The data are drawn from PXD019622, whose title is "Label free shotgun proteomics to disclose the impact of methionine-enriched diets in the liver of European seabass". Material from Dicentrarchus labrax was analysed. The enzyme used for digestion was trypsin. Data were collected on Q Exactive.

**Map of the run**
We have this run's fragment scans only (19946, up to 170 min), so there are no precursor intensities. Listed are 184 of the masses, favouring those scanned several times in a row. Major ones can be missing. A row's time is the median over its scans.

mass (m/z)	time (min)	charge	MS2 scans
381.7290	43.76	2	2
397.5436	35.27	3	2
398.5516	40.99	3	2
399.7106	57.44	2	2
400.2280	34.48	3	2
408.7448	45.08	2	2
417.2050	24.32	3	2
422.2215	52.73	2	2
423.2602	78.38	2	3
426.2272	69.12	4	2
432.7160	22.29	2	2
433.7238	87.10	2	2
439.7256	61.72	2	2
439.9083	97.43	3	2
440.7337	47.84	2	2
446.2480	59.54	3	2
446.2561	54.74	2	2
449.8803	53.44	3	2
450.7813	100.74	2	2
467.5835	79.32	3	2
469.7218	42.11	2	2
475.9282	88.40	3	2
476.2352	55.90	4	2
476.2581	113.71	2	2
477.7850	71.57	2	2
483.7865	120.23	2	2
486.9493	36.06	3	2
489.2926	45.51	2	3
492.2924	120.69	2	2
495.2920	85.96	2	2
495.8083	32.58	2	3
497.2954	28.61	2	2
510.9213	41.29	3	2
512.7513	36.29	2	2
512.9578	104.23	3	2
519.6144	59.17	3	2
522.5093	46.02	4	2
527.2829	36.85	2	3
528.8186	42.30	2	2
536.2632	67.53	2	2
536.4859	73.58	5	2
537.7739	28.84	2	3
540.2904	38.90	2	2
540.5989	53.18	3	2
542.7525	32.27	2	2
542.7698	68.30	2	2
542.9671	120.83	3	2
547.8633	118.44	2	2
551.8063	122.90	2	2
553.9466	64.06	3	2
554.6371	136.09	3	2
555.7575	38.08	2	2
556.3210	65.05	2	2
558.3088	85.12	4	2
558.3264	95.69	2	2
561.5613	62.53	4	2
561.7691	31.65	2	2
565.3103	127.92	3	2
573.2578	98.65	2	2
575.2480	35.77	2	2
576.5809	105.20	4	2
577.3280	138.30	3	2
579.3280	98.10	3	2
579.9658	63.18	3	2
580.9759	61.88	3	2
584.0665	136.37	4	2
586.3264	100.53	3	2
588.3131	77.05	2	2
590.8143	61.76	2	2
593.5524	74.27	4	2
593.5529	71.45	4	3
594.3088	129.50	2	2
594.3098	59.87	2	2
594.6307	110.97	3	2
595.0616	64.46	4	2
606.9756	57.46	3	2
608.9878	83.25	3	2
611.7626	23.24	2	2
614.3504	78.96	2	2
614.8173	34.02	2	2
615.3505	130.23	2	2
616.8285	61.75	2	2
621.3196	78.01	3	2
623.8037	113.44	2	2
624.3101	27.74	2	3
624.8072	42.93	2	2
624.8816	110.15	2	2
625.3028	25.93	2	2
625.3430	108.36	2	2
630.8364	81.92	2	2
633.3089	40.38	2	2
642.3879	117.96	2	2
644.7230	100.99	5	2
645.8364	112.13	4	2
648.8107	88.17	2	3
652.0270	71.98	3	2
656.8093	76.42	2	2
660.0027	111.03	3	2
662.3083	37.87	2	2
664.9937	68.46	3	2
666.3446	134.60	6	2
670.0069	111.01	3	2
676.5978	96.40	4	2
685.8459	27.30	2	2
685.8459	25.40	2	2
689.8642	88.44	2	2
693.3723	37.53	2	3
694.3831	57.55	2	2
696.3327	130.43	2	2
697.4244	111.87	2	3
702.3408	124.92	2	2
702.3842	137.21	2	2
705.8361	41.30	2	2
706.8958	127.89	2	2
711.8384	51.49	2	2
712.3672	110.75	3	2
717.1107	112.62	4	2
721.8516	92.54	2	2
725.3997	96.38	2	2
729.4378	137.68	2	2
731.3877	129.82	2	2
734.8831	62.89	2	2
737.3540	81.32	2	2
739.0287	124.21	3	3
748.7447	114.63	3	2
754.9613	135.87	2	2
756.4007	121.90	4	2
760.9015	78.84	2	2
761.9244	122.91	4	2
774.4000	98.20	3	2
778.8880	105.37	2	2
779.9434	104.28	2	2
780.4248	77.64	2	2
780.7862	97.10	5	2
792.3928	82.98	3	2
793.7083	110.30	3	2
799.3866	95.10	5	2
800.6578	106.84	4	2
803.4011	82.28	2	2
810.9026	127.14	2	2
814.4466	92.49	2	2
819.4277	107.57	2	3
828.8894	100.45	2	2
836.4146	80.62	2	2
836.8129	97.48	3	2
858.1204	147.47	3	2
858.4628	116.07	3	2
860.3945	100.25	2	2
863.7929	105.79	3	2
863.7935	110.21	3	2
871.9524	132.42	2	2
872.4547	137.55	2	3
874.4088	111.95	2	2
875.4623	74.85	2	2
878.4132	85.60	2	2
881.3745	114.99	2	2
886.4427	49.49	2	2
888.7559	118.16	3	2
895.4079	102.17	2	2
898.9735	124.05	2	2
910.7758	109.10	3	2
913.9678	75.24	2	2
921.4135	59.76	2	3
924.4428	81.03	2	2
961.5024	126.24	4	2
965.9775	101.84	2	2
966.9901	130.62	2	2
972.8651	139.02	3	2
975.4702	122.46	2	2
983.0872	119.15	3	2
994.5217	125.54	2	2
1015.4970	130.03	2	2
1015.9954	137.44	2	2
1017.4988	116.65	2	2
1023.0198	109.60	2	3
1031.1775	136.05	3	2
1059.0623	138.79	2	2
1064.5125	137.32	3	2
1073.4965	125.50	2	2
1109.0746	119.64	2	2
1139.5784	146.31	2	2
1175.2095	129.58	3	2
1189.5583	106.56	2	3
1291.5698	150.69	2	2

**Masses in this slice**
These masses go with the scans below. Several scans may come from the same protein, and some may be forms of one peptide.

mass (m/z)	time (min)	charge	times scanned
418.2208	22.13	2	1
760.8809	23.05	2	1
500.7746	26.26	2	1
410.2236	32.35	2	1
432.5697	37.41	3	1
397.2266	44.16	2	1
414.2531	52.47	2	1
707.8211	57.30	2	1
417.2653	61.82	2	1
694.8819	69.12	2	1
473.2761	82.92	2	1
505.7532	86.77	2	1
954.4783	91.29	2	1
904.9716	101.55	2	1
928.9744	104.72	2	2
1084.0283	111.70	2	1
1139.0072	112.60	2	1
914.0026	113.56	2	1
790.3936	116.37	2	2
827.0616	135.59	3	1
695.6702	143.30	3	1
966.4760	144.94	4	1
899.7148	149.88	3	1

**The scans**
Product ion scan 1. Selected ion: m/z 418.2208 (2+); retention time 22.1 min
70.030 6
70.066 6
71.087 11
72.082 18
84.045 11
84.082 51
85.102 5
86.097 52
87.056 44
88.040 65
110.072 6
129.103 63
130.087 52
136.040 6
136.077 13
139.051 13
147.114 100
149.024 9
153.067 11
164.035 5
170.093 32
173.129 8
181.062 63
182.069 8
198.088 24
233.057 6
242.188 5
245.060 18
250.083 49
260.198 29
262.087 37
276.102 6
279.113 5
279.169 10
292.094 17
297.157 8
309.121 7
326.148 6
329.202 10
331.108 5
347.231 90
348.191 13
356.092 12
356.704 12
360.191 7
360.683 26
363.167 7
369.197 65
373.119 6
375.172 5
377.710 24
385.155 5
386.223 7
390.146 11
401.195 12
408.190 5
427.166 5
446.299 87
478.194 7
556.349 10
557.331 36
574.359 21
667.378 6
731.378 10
Matched peaks: y(1) +K = 147.114; y(2) +L = 260.198; y(3) +S = 347.231; y(4) +V = 446.299; y(5) +Q = 574.359; b(2) +NM[Oxidation] = 262.087; b(3) +Q = 390.146; y(1)-H2O = 129.103; y(1)-NH3 = 130.087; y(2)-H2O = 242.188; y(5)-H2O = 556.349; y(5)-NH3 = 557.331; y(5)-NH3++ = 279.169; b(2)-CH4SO = 198.088; b(2)-NH3 = 245.060; b(3)-CH4SO = 326.148; b(3)-NH3 = 373.119; a(1) = 87.056; parent-CH4SO++ = 386.223; int. M[Oxidation]Q = 276.102; int. M[Oxidation]QV = 375.172; Imm-V = 72.082; Imm-Q-NH3 = 84.045; Imm-K-NH3 = 84.082; Imm-L/I = 86.097
Peptide: NM[Oxidation]QVSLK (99%)

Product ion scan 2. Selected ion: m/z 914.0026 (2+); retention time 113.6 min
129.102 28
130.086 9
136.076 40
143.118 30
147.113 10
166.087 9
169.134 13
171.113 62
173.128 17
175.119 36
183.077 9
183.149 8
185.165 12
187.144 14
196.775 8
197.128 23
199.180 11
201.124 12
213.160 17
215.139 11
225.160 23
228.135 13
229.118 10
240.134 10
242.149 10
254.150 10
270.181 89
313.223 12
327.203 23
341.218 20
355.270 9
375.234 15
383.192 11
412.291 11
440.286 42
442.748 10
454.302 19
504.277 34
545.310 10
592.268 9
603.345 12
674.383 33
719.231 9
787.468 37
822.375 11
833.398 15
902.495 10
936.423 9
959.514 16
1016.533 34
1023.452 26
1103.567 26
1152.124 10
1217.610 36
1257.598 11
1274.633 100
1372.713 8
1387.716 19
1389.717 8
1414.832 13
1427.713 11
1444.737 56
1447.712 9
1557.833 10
Matched peaks: y(1) +R = 175.119; y(3) +LS = 375.234; y(4) +E = 504.277; y(5) +V = 603.345; y(6) +A = 674.383; y(7) +I = 787.468; y(8) +D = 902.495; y(9) +G = 959.514; y(10) +G = 1016.533; y(11) +S = 1103.567; y(12) +N = 1217.610; y(13) +G = 1274.633; y(14) +I = 1387.716; y(15) +G = 1444.737; y(16) +I = 1557.833; b(2) +AV = 171.113; b(3) +V = 270.181; b(5) +IG = 440.286; y(13)-NH3 = 1257.598; y(15)-NH3 = 1427.713; a(2) = 143.118; a(5) = 412.291; int. LS-CO = 173.128; int. VI-CO = 185.165; int. LS = 201.124; int. VI = 213.160; int. GIG = 228.135; int. DI = 229.118; int. IGIG = 341.218
Peptide: AVVIGIGNSGGDIAVELSR (99%)

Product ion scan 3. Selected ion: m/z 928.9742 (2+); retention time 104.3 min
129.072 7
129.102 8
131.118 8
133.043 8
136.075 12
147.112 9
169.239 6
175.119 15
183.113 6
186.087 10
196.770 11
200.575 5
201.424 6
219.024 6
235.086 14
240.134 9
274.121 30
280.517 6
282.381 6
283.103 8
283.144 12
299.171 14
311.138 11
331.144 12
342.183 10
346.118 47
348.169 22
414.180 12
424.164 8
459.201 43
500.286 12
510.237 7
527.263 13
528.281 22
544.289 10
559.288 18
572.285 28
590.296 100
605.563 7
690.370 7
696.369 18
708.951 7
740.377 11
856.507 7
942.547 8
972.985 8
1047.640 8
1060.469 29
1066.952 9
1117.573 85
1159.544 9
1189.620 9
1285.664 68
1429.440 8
Matched peaks: y(1) +K = 147.112; y(6) = 590.296; y(11) = 1117.573; y(11)++ = 559.288; y(13) +PA = 1285.664; b(2) +LC[Carbamidomethyl] = 274.121; b(3) +G = 331.144; b(4) +Q = 459.201; b(5) +L = 572.285; b(7) +PA = 740.377; y(1)-H2O = 129.102; a(5) = 544.289; int. GQ = 186.087; int. GQL = 299.171; int. C[Carbamidomethyl]GQ = 346.118; int. PPSFV = 528.281; Imm-C(cam) = 133.043
Peptide: LC[Carbamidomethyl]GQLPAPPSFVPGAMSK (90%)

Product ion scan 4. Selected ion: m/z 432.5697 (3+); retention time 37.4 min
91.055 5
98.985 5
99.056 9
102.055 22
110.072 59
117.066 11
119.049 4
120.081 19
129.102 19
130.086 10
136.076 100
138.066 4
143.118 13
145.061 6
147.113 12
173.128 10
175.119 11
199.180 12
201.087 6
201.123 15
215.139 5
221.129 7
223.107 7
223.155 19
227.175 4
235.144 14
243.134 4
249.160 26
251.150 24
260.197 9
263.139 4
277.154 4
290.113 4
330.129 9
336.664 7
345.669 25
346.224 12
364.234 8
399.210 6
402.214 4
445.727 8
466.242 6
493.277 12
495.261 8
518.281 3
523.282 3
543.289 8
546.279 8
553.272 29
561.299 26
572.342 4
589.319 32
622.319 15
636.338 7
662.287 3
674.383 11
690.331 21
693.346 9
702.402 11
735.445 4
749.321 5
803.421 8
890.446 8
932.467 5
Matched peaks: y(1) +K = 147.113; y(4) +ERE = 561.299; y(5) +I = 674.383; y(6) +E = 803.421; y(6)++ = 402.214; y(7) +E = 932.467; y(8)++ +L = 523.282; b(2) +HL = 251.150; b(3) +L = 364.234; b(4) +E = 493.277; b(5) +E = 622.319; y(1)-H2O = 129.102; y(1)-NH3 = 130.086; y(4)-H2O = 543.289; b(3)-H2O = 346.224; a(2) = 223.155; Imm-E = 102.055; Imm-H = 110.072
Peptide: HLLEEIEREK (99%)
Probable second peptide in the scan: GSYVSIHSSGFR/3 at m/z 432.88, with b(2) = 145.061; y(1) = 175.119; y(4) = 466.242; y(5) = 553.272; y(6) = 690.331; y(8) = 890.446

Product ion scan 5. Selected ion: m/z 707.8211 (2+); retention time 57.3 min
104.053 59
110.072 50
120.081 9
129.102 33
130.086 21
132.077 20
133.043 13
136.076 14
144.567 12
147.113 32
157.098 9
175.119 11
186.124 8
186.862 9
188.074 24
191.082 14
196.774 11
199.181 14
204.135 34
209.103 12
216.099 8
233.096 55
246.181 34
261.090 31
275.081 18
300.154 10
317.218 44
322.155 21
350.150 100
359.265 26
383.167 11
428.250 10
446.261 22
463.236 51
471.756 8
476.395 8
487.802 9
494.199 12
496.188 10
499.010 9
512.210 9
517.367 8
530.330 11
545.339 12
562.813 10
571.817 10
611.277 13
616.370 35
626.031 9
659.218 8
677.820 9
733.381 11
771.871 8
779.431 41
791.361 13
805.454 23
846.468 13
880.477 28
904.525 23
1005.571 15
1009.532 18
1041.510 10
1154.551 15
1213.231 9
Matched peaks: y(1) +K = 147.113; y(2) +G = 204.135; y(3) +L = 317.218; y(4) +E = 446.261; y(6) +AV = 616.370; y(7) +Y = 779.431; y(8) +T = 880.477; y(10) +NC[Carbamidomethyl] = 1154.551; b(2) +ME = 261.090; y(1)-H2O = 129.102; y(1)-NH3 = 130.086; y(2)-H2O = 186.124; y(4)-H2O = 428.250; a(2) = 233.096; int. AVE = 300.154; int. C[Carbamidomethyl]TYA = 496.188; Imm-M = 104.053; Imm-C(cam) = 133.043; Imm-Y = 136.076
Peptide: MENC[Carbamidomethyl]TYAVELGK (99%)

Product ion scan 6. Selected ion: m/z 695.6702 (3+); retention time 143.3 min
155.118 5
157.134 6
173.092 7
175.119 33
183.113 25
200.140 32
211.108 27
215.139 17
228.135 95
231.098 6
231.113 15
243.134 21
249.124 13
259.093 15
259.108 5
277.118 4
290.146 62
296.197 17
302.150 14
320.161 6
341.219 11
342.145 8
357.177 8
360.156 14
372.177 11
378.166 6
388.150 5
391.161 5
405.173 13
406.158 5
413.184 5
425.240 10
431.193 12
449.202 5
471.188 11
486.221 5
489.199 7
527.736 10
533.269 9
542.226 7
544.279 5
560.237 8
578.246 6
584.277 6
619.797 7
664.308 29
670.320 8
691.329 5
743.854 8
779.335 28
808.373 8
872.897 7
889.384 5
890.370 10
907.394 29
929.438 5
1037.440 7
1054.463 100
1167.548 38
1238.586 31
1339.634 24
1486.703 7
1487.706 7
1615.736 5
Matched peaks: y(1) +R = 175.119; y(2) +D = 290.146; y(3) +D = 405.173; y(4) +K = 533.269; y(5) +M = 664.308; y(6) +D = 779.335; y(7) +Q = 907.394; y(8) +F = 1054.463; y(8)++ = 527.736; y(9) +I = 1167.548; y(9)++ = 584.277; y(10) +A = 1238.586; y(10)++ = 619.797; y(11) +T = 1339.634; y(11)++ = 670.320; y(12) +F = 1486.703; y(12)++ = 743.854; y(13) +E = 1615.736; y(13)++ = 808.373; y(14)++ +E = 872.897; y(15)++ +L = 929.438; b(2) +IN = 228.135; b(3) +L = 341.219; y(3)-NH3 = 388.150; y(7)-H2O = 889.384; y(7)-NH3 = 890.370; y(8)-NH3 = 1037.440; b(2)-NH3 = 211.108; a(2) = 200.140; int. TA = 173.092; int. LE-CO = 215.139; int. EE-CO = 231.098; int. FT-H2O = 231.113; int. LE = 243.134; int. FT = 249.124; int. EE = 259.093; int. EF-H2O = 259.108; int. EF = 277.118; int. FTA-H2O = 302.150; int. FTA = 320.161; int. NLE = 357.177; int. EFT-H2O = 360.156; int. LEE = 372.177; int. EFT = 378.166; int. FQD = 391.161; int. EEF = 406.158; int. EFTA = 449.202; int. NLEE = 486.221; y(12) iso1 = 1487.706
Peptide: INLEEFTAIFQDMKDDR (99%)

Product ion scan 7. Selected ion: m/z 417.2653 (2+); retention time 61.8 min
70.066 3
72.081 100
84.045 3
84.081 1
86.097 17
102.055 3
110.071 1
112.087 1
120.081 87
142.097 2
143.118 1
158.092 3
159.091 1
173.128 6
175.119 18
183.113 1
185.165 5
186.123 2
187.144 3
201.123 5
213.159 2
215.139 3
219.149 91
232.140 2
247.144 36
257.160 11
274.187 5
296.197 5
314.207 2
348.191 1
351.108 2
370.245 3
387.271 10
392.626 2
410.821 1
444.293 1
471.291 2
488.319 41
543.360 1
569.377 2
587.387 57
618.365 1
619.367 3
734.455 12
Matched peaks: y(1) +R = 175.119; y(2) +V = 274.187; y(3) +I = 387.271; y(4) +T = 488.319; y(5) +V = 587.387; y(6) +F = 734.455; b(2) +VF = 247.144; y(1)-NH3 = 158.092; y(2)-NH3 = 257.160; y(3)-NH3 = 370.245; y(4)-NH3 = 471.291; y(5)-H2O = 569.377; a(2) = 219.149; int. VT-CO = 173.128; int. VT-H2O = 183.113; int. IV-CO = 185.165; int. TI-CO = 187.144; int. VT = 201.123; int. IV = 213.159; int. TI = 215.139; int. VTI-H2O = 296.197; int. VTI = 314.207; int. FVT = 348.191; Imm-V = 72.081; Imm-L/I = 86.097; Imm-R-NH3 = 112.087; Imm-F = 120.081
Peptide: VFVTIVR (99%)

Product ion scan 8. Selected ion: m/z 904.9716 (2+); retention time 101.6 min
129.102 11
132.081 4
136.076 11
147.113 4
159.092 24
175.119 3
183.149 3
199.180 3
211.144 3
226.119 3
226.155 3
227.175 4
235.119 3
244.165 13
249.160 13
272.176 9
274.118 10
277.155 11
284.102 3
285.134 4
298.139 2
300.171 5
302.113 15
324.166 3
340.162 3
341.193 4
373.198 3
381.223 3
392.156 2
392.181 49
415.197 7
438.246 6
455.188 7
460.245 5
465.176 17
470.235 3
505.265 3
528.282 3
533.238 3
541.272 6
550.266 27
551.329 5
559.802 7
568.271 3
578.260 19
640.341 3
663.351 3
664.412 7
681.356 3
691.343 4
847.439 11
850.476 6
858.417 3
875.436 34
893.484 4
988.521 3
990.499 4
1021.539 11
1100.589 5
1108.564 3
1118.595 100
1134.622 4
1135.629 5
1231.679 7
Matched peaks: y(1) +K = 147.113; y(2) +P = 244.165; y(3) +H = 381.223; y(4) +G = 438.246; y(5) +L = 551.329; y(6) +L = 664.412; y(8) +ND = 893.484; y(9) +Q = 1021.539; y(10) +P = 1118.595; y(10)++ = 559.802; y(11) +I = 1231.679; b(2) +IY = 277.155; b(3) +D = 392.181; b(4) +W = 578.260; b(5) +I = 691.343; y(1)-H2O = 129.102; y(2)-H2O = 226.155; y(10)-H2O = 1100.589; a(2) = 249.160; a(4) = 550.266; a(5) = 663.351; int. IP-CO = 183.149; int. LL-CO = 199.180; int. IP = 211.144; int. PQ = 226.119; int. LL = 227.175; int. HP = 235.119; int. WI-CO = 272.176; int. DW-CO = 274.118; int. WI = 300.171; int. DW = 302.113; int. PQN = 340.162; int. DWI = 415.197; int. PQND = 455.188; int. YDW = 465.176; int. PQNDL = 568.271; int. PQNDLL = 681.356; Imm-Y = 136.076; Imm-W = 159.092
Peptide: IYDWIPQNDLLGHPK (99%)

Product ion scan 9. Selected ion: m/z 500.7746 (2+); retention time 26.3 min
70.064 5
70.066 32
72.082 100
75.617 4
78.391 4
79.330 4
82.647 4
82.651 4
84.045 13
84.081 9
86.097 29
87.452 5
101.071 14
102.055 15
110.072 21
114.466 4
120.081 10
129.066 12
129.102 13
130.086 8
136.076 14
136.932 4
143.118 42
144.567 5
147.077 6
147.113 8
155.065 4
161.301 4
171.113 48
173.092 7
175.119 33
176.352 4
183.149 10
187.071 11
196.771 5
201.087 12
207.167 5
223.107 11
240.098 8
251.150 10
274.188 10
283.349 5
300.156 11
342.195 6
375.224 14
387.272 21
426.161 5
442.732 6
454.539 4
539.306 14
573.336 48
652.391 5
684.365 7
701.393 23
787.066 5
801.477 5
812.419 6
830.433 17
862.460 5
Matched peaks: y(1) +R = 175.119; y(2) +V = 274.188; y(3) +L = 387.272; y(5) +GE = 573.336; y(6) +Q = 701.393; y(7) +E = 830.433; b(2) +VA = 171.113; b(3) +E = 300.156; y(6)-NH3 = 684.365; y(6)-H2O++ = 342.195; y(7)-H2O = 812.419; y(8)-NH3++ = 442.732; a(2) = 143.118; int. AE-CO = 173.092; int. GE = 187.071; int. AE = 201.087; Imm-V = 72.082; Imm-E-H2O = 84.045; Imm-L/I = 86.097; Imm-Q = 101.071; Imm-E = 102.055
Peptide: VAEQGELVR (99%)

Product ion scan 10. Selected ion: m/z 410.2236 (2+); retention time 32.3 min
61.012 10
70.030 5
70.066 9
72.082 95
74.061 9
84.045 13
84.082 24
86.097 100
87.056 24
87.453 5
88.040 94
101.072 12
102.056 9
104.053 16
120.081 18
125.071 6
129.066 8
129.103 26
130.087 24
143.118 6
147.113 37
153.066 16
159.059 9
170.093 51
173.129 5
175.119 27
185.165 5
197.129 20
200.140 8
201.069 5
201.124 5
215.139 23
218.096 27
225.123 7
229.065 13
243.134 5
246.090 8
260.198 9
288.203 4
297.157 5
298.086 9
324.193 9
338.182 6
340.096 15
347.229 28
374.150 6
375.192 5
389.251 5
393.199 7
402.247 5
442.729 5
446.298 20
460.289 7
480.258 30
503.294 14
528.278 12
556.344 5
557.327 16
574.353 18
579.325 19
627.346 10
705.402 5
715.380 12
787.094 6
Compared with scan 1, the neutral mass is about 15.99 Da lighter. Recurring here: scan 1's y(1), y(2), y(3), y(4) and y(5). Shifted by that mass: scan 1's b(2) to 246.090, b(3) to 374.150.
Matched peaks: y(1) +K = 147.113; y(2) +L = 260.198; y(3) +S = 347.229; y(4) +V = 446.298; y(5) +Q = 574.353; y(6) +M = 705.402; b(2) +NM = 246.090; b(3) +Q = 374.150; y(1)-H2O = 129.103; y(1)-NH3 = 130.087; y(4)-NH3++ = 215.139; y(5)-H2O = 556.344; y(5)-NH3 = 557.327; b(2)-NH3 = 229.065; a(1) = 87.056; a(2) = 218.096; int. SL-CO = 173.129; int. SL = 201.124; Imm-V = 72.082; Imm-Q-NH3 = 84.045; Imm-K-NH3 = 84.082; Imm-L/I = 86.097; Imm-Q = 101.072; Imm-M = 104.053
Peptide: NMQVSLK (99%)

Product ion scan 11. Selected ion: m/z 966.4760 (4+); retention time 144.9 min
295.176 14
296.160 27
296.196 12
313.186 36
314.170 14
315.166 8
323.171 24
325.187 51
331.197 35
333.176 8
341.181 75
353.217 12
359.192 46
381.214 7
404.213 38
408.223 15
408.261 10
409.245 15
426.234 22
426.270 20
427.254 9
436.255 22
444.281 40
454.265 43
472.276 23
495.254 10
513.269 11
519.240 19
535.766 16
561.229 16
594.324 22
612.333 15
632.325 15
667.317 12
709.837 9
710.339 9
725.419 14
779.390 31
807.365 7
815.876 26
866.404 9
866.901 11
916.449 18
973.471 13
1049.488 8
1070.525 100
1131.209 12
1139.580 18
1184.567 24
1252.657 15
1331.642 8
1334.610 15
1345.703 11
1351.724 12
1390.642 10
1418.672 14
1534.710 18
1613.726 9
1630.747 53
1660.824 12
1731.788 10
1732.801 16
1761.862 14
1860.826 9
Matched peaks: y(3) +EGK = 333.176; y(4) +A = 404.213; y(5) +D = 519.240; y(6) +L = 632.325; y(7) +F = 779.390; y(8) +H = 916.449; y(9) +G = 973.471; y(10) +P = 1070.525; y(10)++ = 535.766; y(11) +N = 1184.567; y(12) +F = 1331.642; y(13) +S = 1418.672; y(13)++ = 709.837; y(15) +PD = 1630.747; y(15)++ = 815.876; y(16) +T = 1731.788; y(16)++ = 866.404; y(17) +E = 1860.826; y(24)++ = 1390.642; y(30)+++ = 1131.209; b(4) = 359.192; b(5) +L = 472.276; y(3)-H2O = 315.166; y(15)-NH3 = 1613.726; y(15)-NH3++ = 807.365; b(4)-H2O = 341.181; b(5)-H2O = 454.265; a(4) = 331.197; a(5) = 444.281; int. LPN = 325.187; int. PNLT = 426.234; int. PNLTS = 513.269; int. PDSFN = 561.229; int. PNLTSV = 612.333; int. PGHFLD = 667.317; y(13)++ iso1 = 710.339; y(16)++ iso1 = 866.901; y(16) iso1 = 1732.801
Peptide: GTSLLPNLTSVLFDKTEWETPDSFNPGHFLDAEGK (99%)

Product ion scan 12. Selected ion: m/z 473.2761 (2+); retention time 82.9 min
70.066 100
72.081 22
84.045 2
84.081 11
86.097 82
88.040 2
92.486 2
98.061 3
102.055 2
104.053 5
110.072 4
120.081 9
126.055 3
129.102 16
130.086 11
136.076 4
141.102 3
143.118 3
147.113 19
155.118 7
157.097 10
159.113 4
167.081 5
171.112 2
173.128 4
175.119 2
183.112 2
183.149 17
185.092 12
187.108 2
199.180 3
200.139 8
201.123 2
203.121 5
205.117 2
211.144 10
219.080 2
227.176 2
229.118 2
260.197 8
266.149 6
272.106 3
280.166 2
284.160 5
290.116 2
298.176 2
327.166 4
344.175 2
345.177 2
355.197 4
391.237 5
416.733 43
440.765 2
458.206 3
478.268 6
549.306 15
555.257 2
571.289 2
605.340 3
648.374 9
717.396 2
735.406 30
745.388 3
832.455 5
Matched peaks: y(1) +K = 147.113; y(2) +L = 260.197; y(3) +M = 391.237; y(4) +S = 478.268; y(5) +A = 549.306; y(6) +V = 648.374; y(7) +S = 735.406; y(8) +P = 832.455; y(8)++ = 416.733; b(2) +LP = 211.144; b(3) +S = 298.176; y(1)-H2O = 129.102; y(1)-NH3 = 130.086; y(5)-H2O++ = 266.149; y(7)-H2O = 717.396; b(3)-H2O = 280.166; a(2) = 183.149; int. VA-CO = 143.118; int. PS-CO = 157.097; int. SV-CO = 159.113; int. PS-H2O = 167.081; int. VA = 171.112; int. PS = 185.092; int. SV = 187.108; int. SM = 219.080; int. ASM-H2O = 272.106; int. PSV = 284.160; int. ASM = 290.116; int. SVAS = 345.177; int. PSVA = 355.197; Imm-P = 70.066; Imm-V = 72.081; Imm-K-NH3 = 84.081; Imm-L/I = 86.097; Imm-M = 104.053
Peptide: LPSVASMLK (99%)

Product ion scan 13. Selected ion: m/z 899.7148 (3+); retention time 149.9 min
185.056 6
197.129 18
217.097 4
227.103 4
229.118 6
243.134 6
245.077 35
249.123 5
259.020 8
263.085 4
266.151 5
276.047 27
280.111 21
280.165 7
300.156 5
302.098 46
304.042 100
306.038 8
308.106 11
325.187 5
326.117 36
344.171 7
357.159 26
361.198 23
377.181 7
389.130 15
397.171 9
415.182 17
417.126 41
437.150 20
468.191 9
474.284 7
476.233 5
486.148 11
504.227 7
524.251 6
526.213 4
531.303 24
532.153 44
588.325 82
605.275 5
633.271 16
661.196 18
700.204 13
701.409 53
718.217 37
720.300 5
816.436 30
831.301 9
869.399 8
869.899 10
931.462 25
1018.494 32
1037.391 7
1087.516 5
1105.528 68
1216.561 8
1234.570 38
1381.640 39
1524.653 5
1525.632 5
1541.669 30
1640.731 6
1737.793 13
Matched peaks: y(2) +WR = 361.198; y(3) +L = 474.284; y(4) +G = 531.303; y(5) +G = 588.325; y(6) +I = 701.409; y(7) +D = 816.436; y(8) +D = 931.462; y(9) +S = 1018.494; y(10) +S = 1105.528; y(11) +E = 1234.570; y(12) +F = 1381.640; y(13) +C[Carbamidomethyl] = 1541.669; y(14) +V = 1640.731; y(15) +P = 1737.793; y(15)++ = 869.399; b(2) +C[Pyro-carbamidomethyl]C[Carbamidomethyl] = 304.042; b(3) +L = 417.126; b(4) +D = 532.153; b(5) +E = 661.196; b(6) +G = 718.217; b(7) +L = 831.301; y(2)-NH3 = 344.171; y(10)-H2O = 1087.516; y(11)-H2O = 1216.561; y(13)-NH3 = 1524.653; b(6)-H2O = 700.204; a(2) = 276.047; a(3) = 389.130; int. PV = 197.129; int. EP = 227.103; int. LD = 229.118; int. LE = 243.134; int. DE = 245.077; int. C[Carbamidomethyl]F-CO = 280.111; int. EGL = 300.156; int. DEG = 302.098; int. C[Carbamidomethyl]F = 308.106; int. PVC[Carbamidomethyl] = 357.159; int. LDEG = 415.182; int. C[Carbamidomethyl]FE = 437.150; int. PVC[Carbamidomethyl]F = 504.227; int. PVC[Carbamidomethyl]FE = 633.271; int. PVC[Carbamidomethyl]FES = 720.300; y(15)++ iso1 = 869.899
Peptide: C[Pyro-carbamidomethyl]C[Carbamidomethyl]LDEGLEPVC[Carbamidomethyl]FESSDDIGGLWR (90%)

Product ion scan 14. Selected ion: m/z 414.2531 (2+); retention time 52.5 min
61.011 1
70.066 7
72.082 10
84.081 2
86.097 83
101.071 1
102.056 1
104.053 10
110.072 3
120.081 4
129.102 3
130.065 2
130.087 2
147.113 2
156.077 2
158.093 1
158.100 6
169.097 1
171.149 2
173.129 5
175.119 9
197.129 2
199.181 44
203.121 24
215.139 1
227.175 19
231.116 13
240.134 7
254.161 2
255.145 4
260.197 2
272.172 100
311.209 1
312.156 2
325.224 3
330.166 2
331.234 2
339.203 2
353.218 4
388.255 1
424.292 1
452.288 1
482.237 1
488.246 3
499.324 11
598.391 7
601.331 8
Matched peaks: y(1) +R = 175.119; y(2) +P = 272.172; y(4) +TD = 488.246; y(5) +L = 601.331; b(2) +LL = 227.175; y(1)-NH3 = 158.093; y(2)-H2O = 254.161; y(2)-NH3 = 255.145; a(2) = 199.181; int. LT-H2O = 197.129; int. LT = 215.139; int. LTD-H2O = 312.156; int. LTD = 330.166; Imm-P = 70.066; Imm-L/I = 86.097
Peptide: LLLTDPR (90%)

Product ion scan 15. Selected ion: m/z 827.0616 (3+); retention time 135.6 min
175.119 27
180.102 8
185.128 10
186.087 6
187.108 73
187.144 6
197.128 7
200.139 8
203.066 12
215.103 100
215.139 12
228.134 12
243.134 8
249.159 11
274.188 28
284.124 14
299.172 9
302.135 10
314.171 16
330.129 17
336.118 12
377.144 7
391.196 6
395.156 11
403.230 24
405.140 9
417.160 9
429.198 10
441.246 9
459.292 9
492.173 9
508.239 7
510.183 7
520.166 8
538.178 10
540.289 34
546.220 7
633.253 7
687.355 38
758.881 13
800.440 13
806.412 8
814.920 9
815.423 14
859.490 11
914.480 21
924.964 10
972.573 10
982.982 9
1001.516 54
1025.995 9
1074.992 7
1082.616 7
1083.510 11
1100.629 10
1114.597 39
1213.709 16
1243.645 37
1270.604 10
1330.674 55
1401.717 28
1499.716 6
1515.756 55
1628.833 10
Matched peaks: y(1) +R = 175.119; y(2) +V = 274.188; y(3) +E = 403.230; y(4) +H = 540.289; y(5) +F = 687.355; y(6) +L = 800.440; y(7) +N = 914.480; y(8) +S = 1001.516; y(9) +L = 1114.597; y(10) +E = 1243.645; y(11) +S = 1330.674; y(12) +A = 1401.717; y(13) +N = 1515.756; y(14) +I = 1628.833; y(14)++ = 814.920; y(16)++ +GY = 924.964; y(18)++ +SN[Deamidated] = 1025.995; y(19)++ +D = 1083.510; b(2) +VD = 215.103; b(3) +V = 314.171; b(4) +D = 429.198; y(14)-NH3++ = 806.412; y(19)-NH3++ = 1074.992; a(2) = 187.108; int. NA = 186.087; int. IN-CO = 200.139; int. DS = 203.066; int. EL-CO = 215.139; int. IN = 228.134; int. EL = 243.134; int. VDS-H2O = 284.124; int. INA = 299.172; int. VDS = 302.135; int. DVD = 330.129; int. N[Deamidated]GY = 336.118; int. YIN = 391.196; int. DVDS = 417.160; y(14)++ iso1 = 815.423
Peptide: VDVDSN[Deamidated]GYINASELSNLFHEVR (95%)

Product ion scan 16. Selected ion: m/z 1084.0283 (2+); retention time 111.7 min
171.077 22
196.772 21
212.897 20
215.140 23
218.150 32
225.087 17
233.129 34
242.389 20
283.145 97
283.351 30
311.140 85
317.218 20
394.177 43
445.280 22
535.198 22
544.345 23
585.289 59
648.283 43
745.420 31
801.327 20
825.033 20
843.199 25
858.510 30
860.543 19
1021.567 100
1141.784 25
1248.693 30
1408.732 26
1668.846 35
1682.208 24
Matched peaks: y(2) +AK = 218.150; y(3) +V = 317.218; y(4) +Q = 445.280; y(5) +V = 544.345; y(7) +NS = 745.420; y(8) +L = 858.510; y(9) +Y = 1021.567; y(11) +NI = 1248.693; y(12) +C[Carbamidomethyl] = 1408.732; y(14) +PY = 1668.846; b(2) +YF = 311.140; b(3)-H2O = 394.177; a(2) = 283.145; int. PYC[Carbamidomethyl]N = 535.198; int. PYC[Carbamidomethyl]NI = 648.283
Peptide: YFTSPYC[Carbamidomethyl]NIYLNSVQVAK (99%)

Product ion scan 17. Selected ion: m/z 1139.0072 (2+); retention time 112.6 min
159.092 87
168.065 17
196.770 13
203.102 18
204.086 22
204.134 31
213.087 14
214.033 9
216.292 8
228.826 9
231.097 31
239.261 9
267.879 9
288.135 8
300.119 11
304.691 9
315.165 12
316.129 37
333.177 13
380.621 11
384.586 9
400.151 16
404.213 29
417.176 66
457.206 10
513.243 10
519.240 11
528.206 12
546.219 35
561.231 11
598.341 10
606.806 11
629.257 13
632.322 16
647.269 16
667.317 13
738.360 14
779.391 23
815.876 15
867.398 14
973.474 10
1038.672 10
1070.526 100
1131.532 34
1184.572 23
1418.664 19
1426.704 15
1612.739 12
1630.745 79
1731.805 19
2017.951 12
Compared with scan 11, the neutral mass is about 1585.88 Da lighter. Shared peaks include that scan's y(7), y(9), y(10), y(11), y(13), y(15), y(15)++ and y(16).
Matched peaks: y(2) +GK = 204.134; y(3) +E = 333.177; y(4) +A = 404.213; y(5) +D = 519.240; y(6) +L = 632.322; y(7) +F = 779.391; y(9) +GH = 973.474; y(10) +P = 1070.526; y(11) +N = 1184.572; y(13) +SF = 1418.664; y(15) +PD = 1630.745; y(15)++ = 815.876; y(16) +T = 1731.805; b(2) +TE = 231.097; b(3) +W = 417.176; b(4) +E = 546.219; b(5) +T = 647.269; y(3)-H2O = 315.165; y(15)-H2O = 1612.739; b(2)-H2O = 213.087; b(4)-H2O = 528.206; b(5)-H2O = 629.257; a(2) = 203.102; int. EW-CO = 288.135; int. PDS = 300.119; int. EW = 316.129; int. HFLD = 513.243; int. PDSFN = 561.231; int. PGHFLD = 667.317; Imm-W = 159.092
Peptide: TEWETPDSFNPGHFLDAEGK (99%)

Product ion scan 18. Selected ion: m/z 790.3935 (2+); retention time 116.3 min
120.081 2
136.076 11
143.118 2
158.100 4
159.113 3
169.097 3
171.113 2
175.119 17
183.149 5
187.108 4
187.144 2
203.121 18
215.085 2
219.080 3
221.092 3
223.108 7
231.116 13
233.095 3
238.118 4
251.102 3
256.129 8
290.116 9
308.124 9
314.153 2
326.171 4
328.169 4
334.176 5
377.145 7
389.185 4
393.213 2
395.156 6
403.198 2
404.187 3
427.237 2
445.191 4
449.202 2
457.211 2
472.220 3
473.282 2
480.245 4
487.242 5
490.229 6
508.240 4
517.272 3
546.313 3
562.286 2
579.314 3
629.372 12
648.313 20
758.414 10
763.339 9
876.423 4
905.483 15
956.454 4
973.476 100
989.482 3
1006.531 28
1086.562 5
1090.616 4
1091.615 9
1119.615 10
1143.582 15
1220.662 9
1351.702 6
Matched peaks: y(1) +R = 175.119; y(3) +ND = 404.187; y(4) +L = 517.272; y(5) +M = 648.313; y(6) +D = 763.339; y(7) +I = 876.423; y(8) +P = 973.476; y(8)++ = 487.242; y(9) +L = 1086.562; y(10) +G = 1143.582; b(2) +VS = 187.108; y(8)-NH3 = 956.454; b(2)-H2O = 169.097; b(3)-H2O = 256.129; a(2) = 159.113; int. GL-CO = 143.118; int. GL = 171.113; int. YG = 221.092; int. SY-CO = 223.108; int. SY = 251.102; int. SYG = 308.124; int. PID = 326.171; int. YGL = 334.176; int. SSYG = 395.156; int. PIDM = 457.211; Imm-Y = 136.076
Peptide: VSSYGLPIDMLNDR (99%)

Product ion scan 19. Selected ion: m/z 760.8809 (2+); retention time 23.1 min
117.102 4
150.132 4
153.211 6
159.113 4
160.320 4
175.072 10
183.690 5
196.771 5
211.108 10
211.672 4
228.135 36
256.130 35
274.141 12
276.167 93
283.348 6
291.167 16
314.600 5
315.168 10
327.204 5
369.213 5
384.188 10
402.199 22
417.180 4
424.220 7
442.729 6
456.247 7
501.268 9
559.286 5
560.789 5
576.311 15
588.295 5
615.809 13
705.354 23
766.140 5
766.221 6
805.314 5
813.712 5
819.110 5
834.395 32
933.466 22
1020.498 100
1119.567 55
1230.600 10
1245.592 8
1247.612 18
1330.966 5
Matched peaks: y(2) +TR = 276.167; y(5) +GKD = 576.311; y(6) +E = 705.354; y(7) +E = 834.395; y(8) +V = 933.466; y(9) +S = 1020.498; y(10) +V = 1119.567; b(2) +SS = 175.072; b(3) +V = 274.141; b(4) +Q = 402.199; b(5) +V = 501.268; b(6) +S = 588.295; b(12) = 1245.592; y(5)-NH3 = 559.286; y(11)-NH3 = 1230.600; y(11)-NH3++ = 615.809; b(3)-H2O = 256.130; b(4)-H2O = 384.188; int. VQ = 228.135; int. SVQ = 315.168; int. VQV = 327.204
Peptide: SSVQVSVEEGKDTR (99%)

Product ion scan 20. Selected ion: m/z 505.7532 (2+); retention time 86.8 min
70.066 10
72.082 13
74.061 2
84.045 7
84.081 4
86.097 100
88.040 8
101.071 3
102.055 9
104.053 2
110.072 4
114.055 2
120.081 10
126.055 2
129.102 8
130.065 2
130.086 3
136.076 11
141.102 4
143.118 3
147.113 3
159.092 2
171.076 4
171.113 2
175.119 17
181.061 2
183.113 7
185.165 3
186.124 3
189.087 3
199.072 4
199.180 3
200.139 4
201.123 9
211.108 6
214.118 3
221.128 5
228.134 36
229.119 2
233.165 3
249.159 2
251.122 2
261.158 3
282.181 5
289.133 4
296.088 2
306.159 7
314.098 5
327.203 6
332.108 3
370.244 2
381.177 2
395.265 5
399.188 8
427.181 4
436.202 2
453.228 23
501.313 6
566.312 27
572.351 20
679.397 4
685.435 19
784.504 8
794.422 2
Matched peaks: y(1) +R = 175.119; y(2) +M = 306.159; y(3) +F = 453.228; y(4) +L = 566.312; y(5) +I = 679.397; y(6) +D = 794.422; b(3) +ESD = 332.108; y(2)-NH3 = 289.133; y(3)-NH3 = 436.202; b(2)-H2O = 199.072; b(3)-H2O = 314.098; b(4)-H2O = 427.181; a(1) = 102.055; a(2) = 189.087; int. DI-CO = 201.123; int. DI = 229.119; int. LF-CO = 233.165; int. LF = 261.158; Imm-E-H2O = 84.045; Imm-L/I = 86.097; Imm-D = 88.040; Imm-M = 104.053; Imm-F = 120.081
Peptide: ESDILFMR (99%)
Probable second peptide in the scan: LNVLANVIR/2 at m/z 506.32, with b(2) = 228.134; b(3) = 327.203; y(4) = 501.313; y(5) = 572.351; y(6) = 685.435; y(7) = 784.504

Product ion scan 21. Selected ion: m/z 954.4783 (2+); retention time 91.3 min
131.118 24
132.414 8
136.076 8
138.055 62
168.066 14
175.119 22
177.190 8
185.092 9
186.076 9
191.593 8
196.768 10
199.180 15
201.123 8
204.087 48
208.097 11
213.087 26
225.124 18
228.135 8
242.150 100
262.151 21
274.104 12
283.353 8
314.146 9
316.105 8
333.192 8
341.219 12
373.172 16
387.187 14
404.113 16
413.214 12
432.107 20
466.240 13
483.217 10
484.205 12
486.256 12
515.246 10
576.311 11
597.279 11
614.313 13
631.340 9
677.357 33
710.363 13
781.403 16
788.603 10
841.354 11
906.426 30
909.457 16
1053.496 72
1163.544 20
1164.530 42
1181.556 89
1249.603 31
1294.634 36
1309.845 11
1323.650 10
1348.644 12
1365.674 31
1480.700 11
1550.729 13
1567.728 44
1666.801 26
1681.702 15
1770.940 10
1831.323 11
Matched peaks: y(1) +R = 175.119; y(2) +S = 262.151; y(5) +NSI = 576.311; y(6) +T = 677.357; y(8) +ND = 906.426; y(9) +F = 1053.496; y(10) +Q = 1181.556; y(11) +I = 1294.634; y(12) +A = 1365.674; y(13) +D = 1480.700; y(14) +S = 1567.728; y(15) +V = 1666.801; b(2) +LQ = 242.150; b(3) +V = 341.219; b(6) +SDA = 614.313; y(10)-H2O = 1163.544; y(10)-NH3 = 1164.530; y(12)-NH3 = 1348.644; b(2)-NH3 = 225.124; int. SI = 201.123; int. QV = 228.135; int. SDA = 274.104; int. VSDA = 373.172; int. SDAI = 387.187
Peptide: LQVSDAIQFNDTNSISR (99%)

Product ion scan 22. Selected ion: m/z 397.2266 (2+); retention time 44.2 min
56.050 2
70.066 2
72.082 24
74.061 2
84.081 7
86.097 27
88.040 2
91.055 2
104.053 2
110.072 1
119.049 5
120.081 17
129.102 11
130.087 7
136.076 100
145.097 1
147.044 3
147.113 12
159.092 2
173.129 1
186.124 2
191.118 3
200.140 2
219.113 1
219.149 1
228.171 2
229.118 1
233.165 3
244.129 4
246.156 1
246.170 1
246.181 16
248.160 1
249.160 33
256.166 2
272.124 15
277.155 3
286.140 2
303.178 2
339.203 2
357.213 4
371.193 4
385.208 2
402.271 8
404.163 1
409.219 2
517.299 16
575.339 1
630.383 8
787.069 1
Matched peaks: y(1) +K = 147.113; y(2) +V = 246.181; y(4) +GV = 402.271; y(5) +D = 517.299; y(6) +L = 630.383; b(2) +YL = 277.155; y(1)-H2O = 129.102; y(1)-NH3 = 130.087; y(2)-H2O = 228.171; a(2) = 249.160; int. LD = 229.118; int. GVV = 256.166; int. DGV = 272.124; int. LDG = 286.140; int. DGVV = 371.193; int. LDGV = 385.208; Imm-V = 72.082; Imm-K-NH3 = 84.081; Imm-L/I = 86.097; Imm-D = 88.040; Imm-Y = 136.076
Peptide: YLDGVVK (99%)

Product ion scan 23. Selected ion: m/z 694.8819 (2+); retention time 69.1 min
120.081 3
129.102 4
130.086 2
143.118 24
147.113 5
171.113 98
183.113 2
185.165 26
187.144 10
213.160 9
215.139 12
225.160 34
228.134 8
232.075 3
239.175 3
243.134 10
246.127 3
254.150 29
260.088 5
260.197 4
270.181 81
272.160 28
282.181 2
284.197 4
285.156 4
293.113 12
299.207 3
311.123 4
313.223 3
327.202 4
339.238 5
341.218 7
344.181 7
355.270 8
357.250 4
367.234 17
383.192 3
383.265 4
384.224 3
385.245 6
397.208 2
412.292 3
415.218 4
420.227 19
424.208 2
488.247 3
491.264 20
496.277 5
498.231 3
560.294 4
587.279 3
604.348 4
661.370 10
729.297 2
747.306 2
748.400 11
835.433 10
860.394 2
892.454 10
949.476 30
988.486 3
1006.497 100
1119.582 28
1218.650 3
Matched peaks: y(1) +K = 147.113; y(2) +I = 260.197; y(3) +C[Carbamidomethyl] = 420.227; y(4) +A = 491.264; y(5) +L = 604.348; y(6) +G = 661.370; y(7) +S = 748.400; y(8) +S = 835.433; y(9) +G = 892.454; y(10) +G = 949.476; y(11) +G = 1006.497; y(12) +I = 1119.582; y(12)++ = 560.294; y(13) +V = 1218.650; b(2) +VA = 171.113; b(3) +V = 270.181; b(4) +I = 383.265; y(1)-H2O = 129.102; y(1)-NH3 = 130.086; y(11)-H2O = 988.486; a(2) = 143.118; a(4) = 355.270; int. VI-CO = 185.165; int. VI = 213.160; int. IGG = 228.134; int. AC[Carbamidomethyl] = 232.075; int. AVI = 284.197; int. IGGG = 285.156; int. VIGG = 327.202; int. AVIG = 341.218
Peptide: VAVIGGGSSGLAC[Carbamidomethyl]IK (99%)

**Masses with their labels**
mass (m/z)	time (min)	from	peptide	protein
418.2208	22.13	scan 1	NM[Oxidation]QVSLK	UDP-glucuronosyltransferase (A0A8C4DCV4)
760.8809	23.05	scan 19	SSVQVSVEEGKDTR	eprs1
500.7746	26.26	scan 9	VAEQGELVR	eprs1
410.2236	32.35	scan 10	NMQVSLK	UDP-glucuronosyltransferase (A0A8C4DCV4)
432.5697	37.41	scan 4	HLLEEIEREK	Cytochrome P450, family 2, subfamily N, polypeptide 13 (A0A8C4EUE6)
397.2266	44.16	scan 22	YLDGVVK	UDP-glucuronosyltransferase (A0A8C4DCV4)
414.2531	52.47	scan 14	LLLTDPR	Flavin-containing monooxygenase (A0A8P4GFA4)
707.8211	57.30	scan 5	MENC[Carbamidomethyl]TYAVELGK	Plastin-3 (A0A8C4F0W4)
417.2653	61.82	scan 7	VFVTIVR	Flavin-containing monooxygenase (A0A8P4GFA4)
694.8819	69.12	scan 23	VAVIGGGSSGLAC[Carbamidomethyl]IK	Flavin-containing monooxygenase (A0A8P4GFA4)
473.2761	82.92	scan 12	LPSVASMLK	Flavin-containing monooxygenase (A0A8P4GFA4)
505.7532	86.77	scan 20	ESDILFMR	Ras GTPase-activating protein 1 (A0A8C4P136)
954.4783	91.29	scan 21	LQVSDAIQFNDTNSISR	eprs1
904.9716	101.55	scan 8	IYDWIPQNDLLGHPK	a variant or close relative of UDP-glucuronosyltransferase (A0A8C4DCV4)
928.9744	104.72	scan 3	LC[Carbamidomethyl]GQLPAPPSFVPGAMSK	UDP-glucuronosyltransferase (A0A8C4DCV4)
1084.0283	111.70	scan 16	YFTSPYC[Carbamidomethyl]NIYLNSVQVAK	Ras GTPase-activating protein 1 (A0A8C4P136)
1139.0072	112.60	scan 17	TEWETPDSFNPGHFLDAEGK	Cytochrome P450, family 2, subfamily N, polypeptide 13 (A0A8C4EUE6)
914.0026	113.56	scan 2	AVVIGIGNSGGDIAVELSR	Flavin-containing monooxygenase (A0A8P4GFA4)
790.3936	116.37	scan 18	VSSYGLPIDMLNDR	Flavin-containing monooxygenase (A0A8P4GFA4)
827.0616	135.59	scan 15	VDVDSN[Deamidated]GYINASELSNLFHEVR	Plastin-3 (A0A8C4F0W4)
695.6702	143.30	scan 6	INLEEFTAIFQDMKDDR	Plastin-3 (A0A8C4F0W4)
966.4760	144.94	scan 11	GTSLLPNLTSVLFDKTEWETPDSFNPGHFLDAEGK	Cytochrome P450, family 2, subfamily N, polypeptide 13 (A0A8C4EUE6)
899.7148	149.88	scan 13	C[Pyro-carbamidomethyl]C[Carbamidomethyl]LDEGLEPVC[Carbamidomethyl]FESSDDIGGLWR	Flavin-containing monooxygenase (A0A8P4GFA4)

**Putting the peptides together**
- Scans 1, 3, 8, 10 and 22: 4 peptides of UDP-glucuronosyltransferase (A0A8C4DCV4) or of its close relatives.
- Scans 2, 7, 12, 13, 14, 18 and 23: 7 peptides of Flavin-containing monooxygenase (LOC127350435, A0A8P4GFA4). These scans cover residues 5-42, 188-206, 225-245, 400-408 and 453-459 of its 544 residues.
- Scans 4, 11 and 17: 3 peptides of Cytochrome P450, family 2, subfamily N, polypeptide 13 (A0A8C4EUE6). These scans cover residues 161-170 and 394-428 of its 498 residues.
- Scans 5, 6 and 15: 3 peptides of Plastin-3 (A0A8C4F0W4). These scans cover residues 24-45, 68-84 and 454-465 of its 624 residues.
- Scans 9, 19 and 21: 3 peptides of Bifunctional glutamate/proline--tRNA ligase (eprs1, A0A8C4NRT5). These scans cover residues 25-55 and 1006-1014 of its 1687 residues.
- Scans 16 and 20: 2 peptides of Ras GTPase-activating protein 1 (LOC127376648, A0A8C4P136). These scans cover residues 612-629 and 669-676 of its 1064 residues.